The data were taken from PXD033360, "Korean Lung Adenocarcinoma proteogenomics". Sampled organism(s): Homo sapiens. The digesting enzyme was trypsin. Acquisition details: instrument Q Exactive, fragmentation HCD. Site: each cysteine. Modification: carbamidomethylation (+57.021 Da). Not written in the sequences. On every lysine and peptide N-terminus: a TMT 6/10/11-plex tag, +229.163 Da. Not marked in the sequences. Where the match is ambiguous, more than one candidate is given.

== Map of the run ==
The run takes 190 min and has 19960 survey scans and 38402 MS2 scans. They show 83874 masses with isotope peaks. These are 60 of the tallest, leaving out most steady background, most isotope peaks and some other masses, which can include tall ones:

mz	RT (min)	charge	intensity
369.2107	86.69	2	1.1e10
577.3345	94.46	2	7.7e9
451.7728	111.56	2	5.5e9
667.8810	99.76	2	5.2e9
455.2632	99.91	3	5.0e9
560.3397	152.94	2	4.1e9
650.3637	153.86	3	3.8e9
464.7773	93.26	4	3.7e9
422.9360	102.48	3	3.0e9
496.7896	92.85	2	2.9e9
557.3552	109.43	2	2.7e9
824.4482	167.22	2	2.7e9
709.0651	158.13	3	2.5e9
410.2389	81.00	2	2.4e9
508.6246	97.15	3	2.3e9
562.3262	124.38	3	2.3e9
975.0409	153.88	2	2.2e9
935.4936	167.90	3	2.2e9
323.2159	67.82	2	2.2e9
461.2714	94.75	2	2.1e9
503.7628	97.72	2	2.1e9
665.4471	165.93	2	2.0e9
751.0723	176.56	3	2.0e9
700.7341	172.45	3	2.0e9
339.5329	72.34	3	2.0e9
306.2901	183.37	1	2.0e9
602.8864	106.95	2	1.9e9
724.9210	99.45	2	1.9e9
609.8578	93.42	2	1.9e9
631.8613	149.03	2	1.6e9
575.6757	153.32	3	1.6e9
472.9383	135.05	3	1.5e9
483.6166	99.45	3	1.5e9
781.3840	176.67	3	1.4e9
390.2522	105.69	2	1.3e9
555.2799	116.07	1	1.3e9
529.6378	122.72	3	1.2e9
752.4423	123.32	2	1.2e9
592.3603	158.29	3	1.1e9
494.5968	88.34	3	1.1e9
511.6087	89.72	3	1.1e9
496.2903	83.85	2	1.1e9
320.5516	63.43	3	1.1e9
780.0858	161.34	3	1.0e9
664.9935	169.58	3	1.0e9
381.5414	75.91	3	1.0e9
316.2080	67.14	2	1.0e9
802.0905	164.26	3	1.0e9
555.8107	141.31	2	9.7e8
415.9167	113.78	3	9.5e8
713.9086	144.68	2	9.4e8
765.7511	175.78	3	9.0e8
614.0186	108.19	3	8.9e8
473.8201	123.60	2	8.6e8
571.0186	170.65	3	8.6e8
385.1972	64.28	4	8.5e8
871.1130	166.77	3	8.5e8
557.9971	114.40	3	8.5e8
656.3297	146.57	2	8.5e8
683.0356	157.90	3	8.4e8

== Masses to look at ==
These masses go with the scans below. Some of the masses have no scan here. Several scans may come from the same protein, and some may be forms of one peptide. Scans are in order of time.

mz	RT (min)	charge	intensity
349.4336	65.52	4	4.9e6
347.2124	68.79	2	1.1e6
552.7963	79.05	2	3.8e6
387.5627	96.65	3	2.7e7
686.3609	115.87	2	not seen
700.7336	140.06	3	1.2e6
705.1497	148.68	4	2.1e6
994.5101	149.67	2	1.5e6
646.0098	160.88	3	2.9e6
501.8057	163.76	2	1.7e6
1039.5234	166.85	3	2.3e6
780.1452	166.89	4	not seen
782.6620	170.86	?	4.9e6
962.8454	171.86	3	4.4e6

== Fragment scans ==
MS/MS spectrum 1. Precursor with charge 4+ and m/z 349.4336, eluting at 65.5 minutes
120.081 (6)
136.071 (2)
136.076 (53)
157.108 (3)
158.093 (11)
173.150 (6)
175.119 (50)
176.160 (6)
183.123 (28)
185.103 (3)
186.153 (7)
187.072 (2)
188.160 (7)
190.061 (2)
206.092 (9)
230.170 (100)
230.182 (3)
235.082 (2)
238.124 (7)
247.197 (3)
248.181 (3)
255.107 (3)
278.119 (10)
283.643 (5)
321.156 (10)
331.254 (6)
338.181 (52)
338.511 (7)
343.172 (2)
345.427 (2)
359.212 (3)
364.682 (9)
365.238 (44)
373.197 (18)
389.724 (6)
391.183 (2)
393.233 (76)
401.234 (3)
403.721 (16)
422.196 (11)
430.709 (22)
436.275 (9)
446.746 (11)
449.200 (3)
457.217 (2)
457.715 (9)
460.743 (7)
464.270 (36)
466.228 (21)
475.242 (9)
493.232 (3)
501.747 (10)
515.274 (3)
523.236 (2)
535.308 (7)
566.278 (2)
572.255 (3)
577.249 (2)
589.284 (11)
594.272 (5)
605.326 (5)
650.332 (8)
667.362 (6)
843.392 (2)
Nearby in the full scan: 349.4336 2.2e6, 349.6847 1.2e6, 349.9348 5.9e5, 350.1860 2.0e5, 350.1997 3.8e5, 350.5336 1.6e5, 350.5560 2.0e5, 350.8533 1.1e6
What each peak is: 175.119 = y1, 338.181 = y2, 475.242 = y3, 238.124 = y3(2+), 589.284 = y4, 373.197 = y5(2+), 430.709 = y6(2+), 466.228 = y7(2+), 501.747 = y8(2+), 393.233 = b1, 464.270 = b2, 535.308 = b3, 650.332 = b4, 403.721 = b5(2+), 460.743 = b6(2+), 157.108 = y1-H2O, 158.093 = y1-NH3, 321.156 = y2-NH3, 572.255 = y4-NH3, 364.682 = y5-NH3(2+), 843.392 = y6-NH3, 422.196 = y6-NH3(2+), 457.217 = y7-H2O(2+), 457.715 = y7-NH3(2+), 493.232 = y8-NH3(2+), 365.238 = a1, 436.275 = a2, 187.072 = AD internal, 343.172 = ADR internal, 523.236 = DRNH internal, 136.076 = imm Y, 230.170 = intact tag
Sequences that fit:
1) YAADRNHYR, probability 99%
From: Y-box-binding protein 1 (YBX1, P67809)

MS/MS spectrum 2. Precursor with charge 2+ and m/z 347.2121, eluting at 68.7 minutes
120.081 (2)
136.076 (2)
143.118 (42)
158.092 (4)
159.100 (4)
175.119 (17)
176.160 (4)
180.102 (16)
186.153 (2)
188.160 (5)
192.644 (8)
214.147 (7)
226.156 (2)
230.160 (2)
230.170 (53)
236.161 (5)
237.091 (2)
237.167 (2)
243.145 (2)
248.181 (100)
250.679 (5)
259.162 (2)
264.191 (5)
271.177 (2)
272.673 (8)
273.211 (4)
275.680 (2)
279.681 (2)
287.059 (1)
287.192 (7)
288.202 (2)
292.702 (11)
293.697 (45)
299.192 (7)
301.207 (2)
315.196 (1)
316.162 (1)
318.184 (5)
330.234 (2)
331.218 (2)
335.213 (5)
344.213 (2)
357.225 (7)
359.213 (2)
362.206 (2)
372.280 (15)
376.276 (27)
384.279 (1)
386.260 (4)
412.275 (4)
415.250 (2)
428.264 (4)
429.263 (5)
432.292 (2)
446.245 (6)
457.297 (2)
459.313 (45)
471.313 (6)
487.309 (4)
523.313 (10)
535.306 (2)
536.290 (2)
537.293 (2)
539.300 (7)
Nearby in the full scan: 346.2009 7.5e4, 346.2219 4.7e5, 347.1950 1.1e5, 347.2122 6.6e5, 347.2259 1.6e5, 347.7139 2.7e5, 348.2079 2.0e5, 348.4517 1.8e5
What each peak is: no assignments
Sequences that fit: no peptide assigned

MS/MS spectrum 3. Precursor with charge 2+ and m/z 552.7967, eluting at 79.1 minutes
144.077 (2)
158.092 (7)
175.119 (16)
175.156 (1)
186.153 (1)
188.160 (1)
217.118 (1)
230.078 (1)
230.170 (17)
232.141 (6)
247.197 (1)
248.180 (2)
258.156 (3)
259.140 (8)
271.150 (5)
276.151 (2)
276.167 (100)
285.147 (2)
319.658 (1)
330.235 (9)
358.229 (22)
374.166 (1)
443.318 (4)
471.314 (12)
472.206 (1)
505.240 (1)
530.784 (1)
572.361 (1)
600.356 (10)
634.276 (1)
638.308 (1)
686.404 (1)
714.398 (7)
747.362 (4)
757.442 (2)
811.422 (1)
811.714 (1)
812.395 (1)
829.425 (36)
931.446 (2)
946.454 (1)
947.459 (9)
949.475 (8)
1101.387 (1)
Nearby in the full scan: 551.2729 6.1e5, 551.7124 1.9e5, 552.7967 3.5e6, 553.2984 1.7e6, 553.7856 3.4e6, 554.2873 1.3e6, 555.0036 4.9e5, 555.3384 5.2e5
What each peak is: 175.119 = y1, 276.167 = y2, 505.240 = y4, 634.276 = y5, 747.362 = y6, 358.229 = b1, 471.314 = b2, 600.356 = b3, 714.398 = b4, 829.425 = b5, 158.092 = y1-NH3, 258.156 = y2-H2O, 259.140 = y2-NH3, 374.166 = y3-NH3, 811.422 = b5-H2O, 812.395 = b5-NH3, 330.235 = a1, 443.318 = a2, 572.361 = a3, 686.404 = a4, 230.078 = ND internal, 472.206 = LEND internal, 230.170 = intact tag
Sequences that fit:
1) QLENDTR, probability 99%
From: Retinoblastoma-associated protein (RB1, P06400)

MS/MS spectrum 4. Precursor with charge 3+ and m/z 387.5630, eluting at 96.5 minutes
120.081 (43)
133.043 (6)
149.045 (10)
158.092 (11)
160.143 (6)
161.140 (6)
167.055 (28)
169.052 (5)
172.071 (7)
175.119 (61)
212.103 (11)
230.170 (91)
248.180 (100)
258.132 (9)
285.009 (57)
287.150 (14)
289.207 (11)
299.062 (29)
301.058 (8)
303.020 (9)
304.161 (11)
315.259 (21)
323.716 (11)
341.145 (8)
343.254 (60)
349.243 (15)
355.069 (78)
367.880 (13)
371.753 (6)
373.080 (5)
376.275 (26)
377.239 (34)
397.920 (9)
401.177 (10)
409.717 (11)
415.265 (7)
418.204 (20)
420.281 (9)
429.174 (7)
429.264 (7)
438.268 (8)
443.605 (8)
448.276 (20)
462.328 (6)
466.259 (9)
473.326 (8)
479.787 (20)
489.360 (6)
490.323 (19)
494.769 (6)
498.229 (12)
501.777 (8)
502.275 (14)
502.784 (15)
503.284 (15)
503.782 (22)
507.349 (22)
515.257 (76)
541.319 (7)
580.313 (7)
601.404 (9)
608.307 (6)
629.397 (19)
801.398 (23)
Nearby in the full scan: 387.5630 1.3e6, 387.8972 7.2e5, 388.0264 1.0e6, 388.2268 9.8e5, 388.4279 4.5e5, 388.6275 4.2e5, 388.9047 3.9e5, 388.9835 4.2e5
What each peak is: 175.119 = y1, 304.161 = y2, 418.204 = y3, 515.257 = y4, 258.132 = y4(2+), 409.717 = y6(2+), 343.254 = b1, 490.323 = b2, 323.716 = b3(2+), 429.264 = b5(2+), 158.092 = y1-NH3, 401.177 = y3-NH3, 498.229 = y4-NH3, 801.398 = y6-NH3, 629.397 = b3-NH3, 315.259 = a1, 462.328 = a2, 341.145 = PNE internal, 120.081 = imm F, 230.170 = intact tag
Sequences that fit:
1) LFRPNER, probability 99%
From: Neutrophil cytosol factor 2 (NCF2, P19878)

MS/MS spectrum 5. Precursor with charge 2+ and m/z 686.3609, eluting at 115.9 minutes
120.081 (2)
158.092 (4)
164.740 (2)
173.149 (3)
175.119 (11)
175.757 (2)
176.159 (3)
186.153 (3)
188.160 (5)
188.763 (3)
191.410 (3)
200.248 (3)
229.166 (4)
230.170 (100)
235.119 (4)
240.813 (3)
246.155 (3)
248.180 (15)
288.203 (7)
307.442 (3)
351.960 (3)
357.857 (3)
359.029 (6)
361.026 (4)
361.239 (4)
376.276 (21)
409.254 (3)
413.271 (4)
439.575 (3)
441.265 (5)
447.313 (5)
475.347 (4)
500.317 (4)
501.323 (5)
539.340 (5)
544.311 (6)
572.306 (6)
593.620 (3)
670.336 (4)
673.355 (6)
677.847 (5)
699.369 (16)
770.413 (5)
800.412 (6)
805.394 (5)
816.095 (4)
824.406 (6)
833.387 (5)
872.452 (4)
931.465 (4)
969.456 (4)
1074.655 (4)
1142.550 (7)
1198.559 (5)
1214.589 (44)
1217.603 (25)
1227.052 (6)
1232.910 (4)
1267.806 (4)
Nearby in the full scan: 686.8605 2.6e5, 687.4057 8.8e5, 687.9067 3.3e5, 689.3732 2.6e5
What each peak is: 376.276 = y1, 539.340 = y2, 699.369 = y3, 800.412 = y4, 931.465 = y5, 441.265 = b2, 572.306 = b3, 673.355 = b4, 833.387 = b5, 413.271 = a2, 544.311 = a3, 805.394 = a5, 677.847 = prec-NH3(2+), 230.170 = intact tag
Sequences that fit:
1) PNMTCYK, probability 98%
From: Methylmalonate-semialdehyde/malonate-semialdehyde dehydrogenase [acylating], mitochondrial (ALDH6A1, Q02252)

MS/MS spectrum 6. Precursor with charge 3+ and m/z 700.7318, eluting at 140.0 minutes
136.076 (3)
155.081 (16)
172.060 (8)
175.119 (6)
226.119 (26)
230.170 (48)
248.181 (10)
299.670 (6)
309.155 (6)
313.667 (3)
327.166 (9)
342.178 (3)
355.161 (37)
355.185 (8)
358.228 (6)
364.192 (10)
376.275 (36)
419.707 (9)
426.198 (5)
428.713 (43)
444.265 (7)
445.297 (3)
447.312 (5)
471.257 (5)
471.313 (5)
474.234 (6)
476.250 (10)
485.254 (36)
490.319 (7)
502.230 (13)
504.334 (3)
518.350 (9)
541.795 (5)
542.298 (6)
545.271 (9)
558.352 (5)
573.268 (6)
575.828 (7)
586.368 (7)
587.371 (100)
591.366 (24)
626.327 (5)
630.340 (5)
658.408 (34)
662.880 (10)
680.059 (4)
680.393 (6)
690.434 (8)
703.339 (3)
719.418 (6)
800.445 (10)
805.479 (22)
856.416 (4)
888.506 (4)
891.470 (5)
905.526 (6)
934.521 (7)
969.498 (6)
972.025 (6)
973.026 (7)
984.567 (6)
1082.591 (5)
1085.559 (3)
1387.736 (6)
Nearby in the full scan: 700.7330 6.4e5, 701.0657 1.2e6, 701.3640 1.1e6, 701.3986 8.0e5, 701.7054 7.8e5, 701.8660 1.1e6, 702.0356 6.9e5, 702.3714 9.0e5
What each peak is: 376.275 = y1, 504.334 = y2, 591.366 = y3, 690.434 = y4, 905.526 = y6, 626.327 = b3, 313.667 = b3(2+), 364.192 = b4(2+), 856.416 = b5, 428.713 = b5(2+), 969.498 = b6, 485.254 = b6(2+), 1082.591 = b7, 541.795 = b7(2+), 888.506 = y6-NH3, 444.265 = y6-H2O(2+), 471.257 = b2-H2O, 355.185 = b4-H2O(2+), 419.707 = b5-H2O(2+), 476.250 = b6-H2O(2+), 230.170 = intact tag, 542.298 = b7(2+) M+1
Sequences that fit:
1) VCHTELLLSQVSQK, probability 99%
From: Hamartin (TSC1, Q92574)

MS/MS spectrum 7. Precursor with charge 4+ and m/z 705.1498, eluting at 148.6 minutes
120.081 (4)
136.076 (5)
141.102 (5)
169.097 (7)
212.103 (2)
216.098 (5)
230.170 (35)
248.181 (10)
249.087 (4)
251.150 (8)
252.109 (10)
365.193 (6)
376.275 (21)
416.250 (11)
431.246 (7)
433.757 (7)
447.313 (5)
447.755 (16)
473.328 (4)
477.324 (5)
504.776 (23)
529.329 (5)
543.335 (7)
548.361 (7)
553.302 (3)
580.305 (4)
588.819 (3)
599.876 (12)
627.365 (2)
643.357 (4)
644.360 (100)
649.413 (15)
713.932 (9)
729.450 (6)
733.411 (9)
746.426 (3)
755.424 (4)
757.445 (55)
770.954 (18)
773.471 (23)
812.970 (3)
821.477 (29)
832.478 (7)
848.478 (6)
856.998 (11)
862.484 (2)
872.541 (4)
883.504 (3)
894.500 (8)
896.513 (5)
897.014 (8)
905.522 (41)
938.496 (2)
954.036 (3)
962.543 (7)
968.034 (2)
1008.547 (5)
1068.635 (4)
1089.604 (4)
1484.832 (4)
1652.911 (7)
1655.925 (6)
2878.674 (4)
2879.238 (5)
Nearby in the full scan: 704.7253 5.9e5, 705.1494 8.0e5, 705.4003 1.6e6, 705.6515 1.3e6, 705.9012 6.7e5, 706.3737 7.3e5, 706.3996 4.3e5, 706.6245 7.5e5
What each peak is: 376.275 = y1, 477.324 = y2, 548.361 = y3, 773.471 = y5, 872.541 = y6, 543.335 = y8(2+), 599.876 = y9(2+), 649.413 = y10(2+), 713.932 = y11(2+), 770.954 = y12(2+), 821.477 = y13(2+), 856.998 = y14(2+), 905.522 = y15(2+), 962.543 = y16(2+), 416.250 = b1, 529.329 = b2, 644.360 = b3, 757.445 = b4, 894.500 = b5, 447.755 = b5(2+), 1008.547 = b6, 504.776 = b6(2+), 553.302 = b7(2+), 588.819 = b8(2+), 1068.635 = y8-NH3, 812.970 = y13-NH3(2+), 848.478 = y14-NH3(2+), 896.513 = y15-H2O(2+), 897.014 = y15-NH3(2+), 954.036 = y16-NH3(2+), 580.305 = b8-NH3(2+), 729.450 = a4, 141.102 = PA-CO internal, 169.097 = PA internal, 212.103 = NP internal, 216.098 = TN internal, 251.150 = IH internal, 252.109 = HN internal, 365.193 = IHN internal, 230.170 = intact tag
Sequences that fit:
1) WIDIHNPATNEVIGRVPQATK, probability 99%
From: Methylmalonate-semialdehyde/malonate-semialdehyde dehydrogenase [acylating], mitochondrial (ALDH6A1, Q02252)

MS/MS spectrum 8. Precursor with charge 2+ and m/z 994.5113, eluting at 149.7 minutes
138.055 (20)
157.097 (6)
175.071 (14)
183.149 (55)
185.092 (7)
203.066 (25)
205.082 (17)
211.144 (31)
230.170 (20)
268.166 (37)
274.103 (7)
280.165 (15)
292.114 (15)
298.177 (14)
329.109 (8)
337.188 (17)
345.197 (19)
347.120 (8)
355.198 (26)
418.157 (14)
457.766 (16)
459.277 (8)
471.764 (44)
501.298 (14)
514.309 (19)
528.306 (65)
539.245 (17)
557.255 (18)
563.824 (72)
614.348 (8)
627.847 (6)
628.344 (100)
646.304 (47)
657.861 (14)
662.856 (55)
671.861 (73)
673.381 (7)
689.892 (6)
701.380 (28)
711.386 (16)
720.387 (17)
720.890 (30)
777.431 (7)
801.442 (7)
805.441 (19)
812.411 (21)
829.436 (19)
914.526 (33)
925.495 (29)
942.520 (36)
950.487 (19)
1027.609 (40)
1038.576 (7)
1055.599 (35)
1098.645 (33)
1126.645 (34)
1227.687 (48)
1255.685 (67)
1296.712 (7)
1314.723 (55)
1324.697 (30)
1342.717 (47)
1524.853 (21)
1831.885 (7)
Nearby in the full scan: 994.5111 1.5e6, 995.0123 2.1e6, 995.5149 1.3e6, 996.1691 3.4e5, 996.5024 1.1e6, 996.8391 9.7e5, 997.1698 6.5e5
What each peak is: 205.082 = y2, 292.114 = y3, 646.304 = y7, 345.197 = b1, 501.298 = b2, 701.380 = b4, 829.436 = b6, 942.520 = b7, 1055.599 = b8, 1126.645 = b9, 563.824 = b9(2+), 1255.685 = b10, 628.344 = b10(2+), 1342.717 = b11, 671.861 = b11(2+), 720.387 = b12(2+), 805.441 = b14(2+), 274.103 = y3-H2O, 418.157 = y5-H2O, 812.411 = b6-NH3, 925.495 = b7-NH3, 1038.576 = b8-NH3, 1324.697 = b11-H2O, 662.856 = b11-H2O(2+), 711.386 = b12-H2O(2+), 673.381 = a4, 801.442 = a6, 914.526 = a7, 1027.609 = a8, 1098.645 = a9, 1227.687 = a10, 1314.723 = a11, 157.097 = SP-CO internal, 175.071 = SS internal, 183.149 = PL-CO internal, 185.092 = SP internal, 203.066 = SD internal, 211.144 = PL internal, 268.166 = PLG internal, 280.165 = SPL-H2O internal, 298.177 = SPL internal, 347.120 = GSSD internal, 355.198 = SPLG internal, 557.255 = PLGSSD internal, 230.170 = intact tag, 720.890 = b12(2+) M+1
Sequences that fit:
1) DRAEGALLAESPLGSSDA, probability 99%
From: C-type lectin domain family 14 member A (CLEC14A, Q86T13)

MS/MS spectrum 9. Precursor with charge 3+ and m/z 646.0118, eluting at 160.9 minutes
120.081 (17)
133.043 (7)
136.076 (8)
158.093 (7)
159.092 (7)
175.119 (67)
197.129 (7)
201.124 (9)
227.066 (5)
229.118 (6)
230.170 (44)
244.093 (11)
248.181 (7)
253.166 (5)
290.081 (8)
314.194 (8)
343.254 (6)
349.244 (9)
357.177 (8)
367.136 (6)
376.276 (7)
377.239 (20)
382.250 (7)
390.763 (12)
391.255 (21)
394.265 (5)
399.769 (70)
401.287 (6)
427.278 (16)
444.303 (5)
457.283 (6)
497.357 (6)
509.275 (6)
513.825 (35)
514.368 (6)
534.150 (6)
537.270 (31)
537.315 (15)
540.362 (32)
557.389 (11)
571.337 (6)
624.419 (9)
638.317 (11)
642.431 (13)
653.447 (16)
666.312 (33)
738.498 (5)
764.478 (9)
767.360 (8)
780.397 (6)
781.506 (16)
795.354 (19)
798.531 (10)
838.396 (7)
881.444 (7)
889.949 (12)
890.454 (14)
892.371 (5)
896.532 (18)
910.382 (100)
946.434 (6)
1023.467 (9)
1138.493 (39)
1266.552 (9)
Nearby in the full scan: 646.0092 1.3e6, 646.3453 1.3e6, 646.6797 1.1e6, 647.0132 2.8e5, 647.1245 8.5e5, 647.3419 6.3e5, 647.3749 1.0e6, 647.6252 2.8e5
What each peak is: 175.119 = y1, 444.303 = y3, 557.389 = y4, 798.531 = y6, 399.769 = y6(2+), 457.283 = y7(2+), 513.825 = y8(2+), 571.337 = y9(2+), 780.397 = y12(2+), 377.239 = b1, 537.270 = b2, 666.312 = b3, 795.354 = b4, 910.382 = b5, 1023.467 = b6, 1138.493 = b7, 1266.552 = b8, 158.093 = y1-NH3, 314.194 = y2-NH3, 427.278 = y3-NH3, 540.362 = y4-NH3, 653.447 = y5-NH3, 781.506 = y6-NH3, 391.255 = y6-NH3(2+), 896.532 = y7-NH3, 892.371 = b5-H2O, 349.244 = a1, 509.275 = a2, 638.317 = a3, 767.360 = a4, 201.124 = DI-CO internal, 229.118 = DI internal, 244.093 = DQ internal, 290.081 = CE internal, 357.177 = IDQ internal, 534.150 = CEED internal, 120.081 = imm F, 133.043 = imm C(cam), 230.170 = intact tag
Sequences that fit:
1) FCEEDIDQILLRR, probability 99%
From: Chromodomain-helicase-DNA-binding protein 7 (CHD7, Q9P2D1) (or a close relative)

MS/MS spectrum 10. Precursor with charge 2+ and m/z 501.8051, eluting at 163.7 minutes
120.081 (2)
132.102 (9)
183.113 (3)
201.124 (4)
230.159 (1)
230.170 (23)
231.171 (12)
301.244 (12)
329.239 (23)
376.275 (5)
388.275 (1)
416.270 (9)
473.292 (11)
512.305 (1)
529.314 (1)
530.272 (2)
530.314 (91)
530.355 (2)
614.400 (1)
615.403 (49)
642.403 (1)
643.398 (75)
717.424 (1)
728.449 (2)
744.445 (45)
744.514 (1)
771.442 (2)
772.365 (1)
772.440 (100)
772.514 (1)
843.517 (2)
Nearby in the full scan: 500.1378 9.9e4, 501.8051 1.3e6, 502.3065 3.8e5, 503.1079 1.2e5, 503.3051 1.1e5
What each peak is: 132.102 = y1, 231.171 = y2, 329.239 = b1, 416.270 = b2, 473.292 = b3, 530.314 = b4, 643.398 = b5, 772.440 = b6, 512.305 = b4-H2O, 301.244 = a1, 388.275 = a2, 615.403 = a5, 744.445 = a6, 230.170 = intact tag
Sequences that fit:
1) VSGGLEVL, probability 99%
From: Acidic leucine-rich nuclear phosphoprotein 32 family member A (ANP32A, P39687) (or a close relative)

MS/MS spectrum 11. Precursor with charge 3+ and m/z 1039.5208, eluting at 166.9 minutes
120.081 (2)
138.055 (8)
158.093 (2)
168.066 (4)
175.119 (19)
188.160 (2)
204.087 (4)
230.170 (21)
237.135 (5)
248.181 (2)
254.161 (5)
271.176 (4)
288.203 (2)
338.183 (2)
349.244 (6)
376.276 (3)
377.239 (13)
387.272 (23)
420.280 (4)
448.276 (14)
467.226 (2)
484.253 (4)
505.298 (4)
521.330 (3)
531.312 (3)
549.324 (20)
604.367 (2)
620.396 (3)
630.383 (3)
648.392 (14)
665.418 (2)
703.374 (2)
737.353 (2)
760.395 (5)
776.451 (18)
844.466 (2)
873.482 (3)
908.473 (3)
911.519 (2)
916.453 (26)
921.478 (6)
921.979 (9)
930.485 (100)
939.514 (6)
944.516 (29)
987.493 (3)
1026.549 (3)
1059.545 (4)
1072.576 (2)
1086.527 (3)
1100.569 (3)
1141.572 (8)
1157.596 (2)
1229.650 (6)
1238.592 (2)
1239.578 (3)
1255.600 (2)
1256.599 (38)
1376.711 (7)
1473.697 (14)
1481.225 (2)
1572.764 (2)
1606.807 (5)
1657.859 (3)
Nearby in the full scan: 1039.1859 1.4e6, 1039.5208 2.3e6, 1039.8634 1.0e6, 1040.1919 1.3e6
What each peak is: 175.119 = y1, 288.203 = y2, 387.272 = y3, 703.374 = y7, 760.395 = y8, 873.482 = y9, 944.516 = y10, 1059.545 = y11, 1229.650 = y13, 1376.711 = y14, 1606.807 = y16, 930.485 = y18(2+), 377.239 = b1, 448.276 = b2, 549.324 = b3, 648.392 = b4, 776.451 = b5, 939.514 = b6, 1026.549 = b7, 1141.572 = b8, 1256.599 = b9, 1086.527 = b17(2+), 158.093 = y1-NH3, 271.176 = y2-NH3, 921.478 = y18-H2O(2+), 921.979 = y18-NH3(2+), 531.312 = b3-H2O, 630.383 = b4-H2O, 1238.592 = b9-H2O, 1239.578 = b9-NH3, 349.244 = a1, 420.280 = a2, 521.330 = a3, 620.396 = a4, 911.519 = a6, 254.161 = PR internal, 484.253 = PRTE internal, 120.081 = imm F, 230.170 = intact tag
Sequences that fit:
1) FATVQYSDDPRTEFGLDALGSGGDVIR selected as M+1, probability 99%
From: Collagen alpha-1(VII) chain (COL7A1, Q02388)

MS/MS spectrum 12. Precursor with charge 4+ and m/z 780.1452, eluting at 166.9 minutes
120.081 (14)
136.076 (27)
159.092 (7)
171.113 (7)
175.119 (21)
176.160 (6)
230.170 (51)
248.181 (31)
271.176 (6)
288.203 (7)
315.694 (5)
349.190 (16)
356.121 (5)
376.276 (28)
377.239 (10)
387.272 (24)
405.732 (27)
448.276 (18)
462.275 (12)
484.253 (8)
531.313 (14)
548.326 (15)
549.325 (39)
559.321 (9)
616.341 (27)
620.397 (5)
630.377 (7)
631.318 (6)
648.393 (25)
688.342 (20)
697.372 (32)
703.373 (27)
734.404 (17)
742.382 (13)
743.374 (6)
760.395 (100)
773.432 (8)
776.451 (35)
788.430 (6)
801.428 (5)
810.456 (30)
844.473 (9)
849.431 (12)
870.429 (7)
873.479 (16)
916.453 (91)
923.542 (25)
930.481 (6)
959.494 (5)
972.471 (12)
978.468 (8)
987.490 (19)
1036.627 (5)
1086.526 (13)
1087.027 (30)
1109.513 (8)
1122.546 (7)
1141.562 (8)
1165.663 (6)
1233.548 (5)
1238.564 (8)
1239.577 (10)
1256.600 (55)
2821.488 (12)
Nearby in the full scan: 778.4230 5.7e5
What each peak is: 175.119 = y1, 288.203 = y2, 387.272 = y3, 559.321 = y5, 616.341 = y6, 703.373 = y7, 760.395 = y8, 873.479 = y9, 930.481 = y18(2+), 377.239 = b1, 448.276 = b2, 549.325 = b3, 648.393 = b4, 776.451 = b5, 1256.600 = b9, 870.429 = b13(2+), 972.471 = b15(2+), 1086.526 = b17(2+), 271.176 = y2-NH3, 742.382 = y8-H2O, 743.374 = y8-NH3, 531.313 = b3-H2O, 630.377 = b4-H2O, 1239.577 = b9-NH3, 620.397 = a4, 171.113 = GL internal, 484.253 = PRTE internal, 631.318 = PRTEF internal, 688.342 = PRTEFG internal, 120.081 = imm F, 136.076 = imm Y, 230.170 = intact tag, 1087.027 = b17(2+) M+1
Sequences that fit:
1) FATVQYSDDPRTEFGLDALGSGGDVIR selected as M+2, probability 99%
From: Collagen alpha-1(VII) chain (COL7A1, Q02388)

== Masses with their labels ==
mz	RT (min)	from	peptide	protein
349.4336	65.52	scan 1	YAADRNHYR	YBX1
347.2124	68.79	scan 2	not assigned	-
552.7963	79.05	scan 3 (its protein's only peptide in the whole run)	QLENDTR	RB1 (rests on one peptide)
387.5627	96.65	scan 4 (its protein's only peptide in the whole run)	LFRPNER	NCF2 (rests on one peptide)
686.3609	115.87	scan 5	PNMTCYK	ALDH6A1
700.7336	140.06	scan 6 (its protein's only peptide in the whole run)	VCHTELLLSQVSQK	TSC1 (rests on one peptide)
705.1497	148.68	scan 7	WIDIHNPATNEVIGRVPQATK	ALDH6A1
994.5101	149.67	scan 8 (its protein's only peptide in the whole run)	DRAEGALLAESPLGSSDA	CLEC14A (rests on one peptide)
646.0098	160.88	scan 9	FCEEDIDQILLRR	CHD7 (or a close relative)
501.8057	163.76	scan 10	VSGGLEVL	ANP32A (or a close relative)
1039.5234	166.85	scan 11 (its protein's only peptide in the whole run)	FATVQYSDDPRTEFGLDALGSGGDVIR selected as M+1	COL7A1 (rests on one peptide)
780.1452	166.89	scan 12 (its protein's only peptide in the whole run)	FATVQYSDDPRTEFGLDALGSGGDVIR selected as M+2	COL7A1 (rests on one peptide)
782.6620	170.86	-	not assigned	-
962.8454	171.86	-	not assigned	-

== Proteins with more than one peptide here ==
- Scans 5 and 7: 2 peptides of Methylmalonate-semialdehyde/malonate-semialdehyde dehydrogenase [acylating], mitochondrial (ALDH6A1, Q02252). These scans cover residues 56-76 and 409-415 of its 535 residues.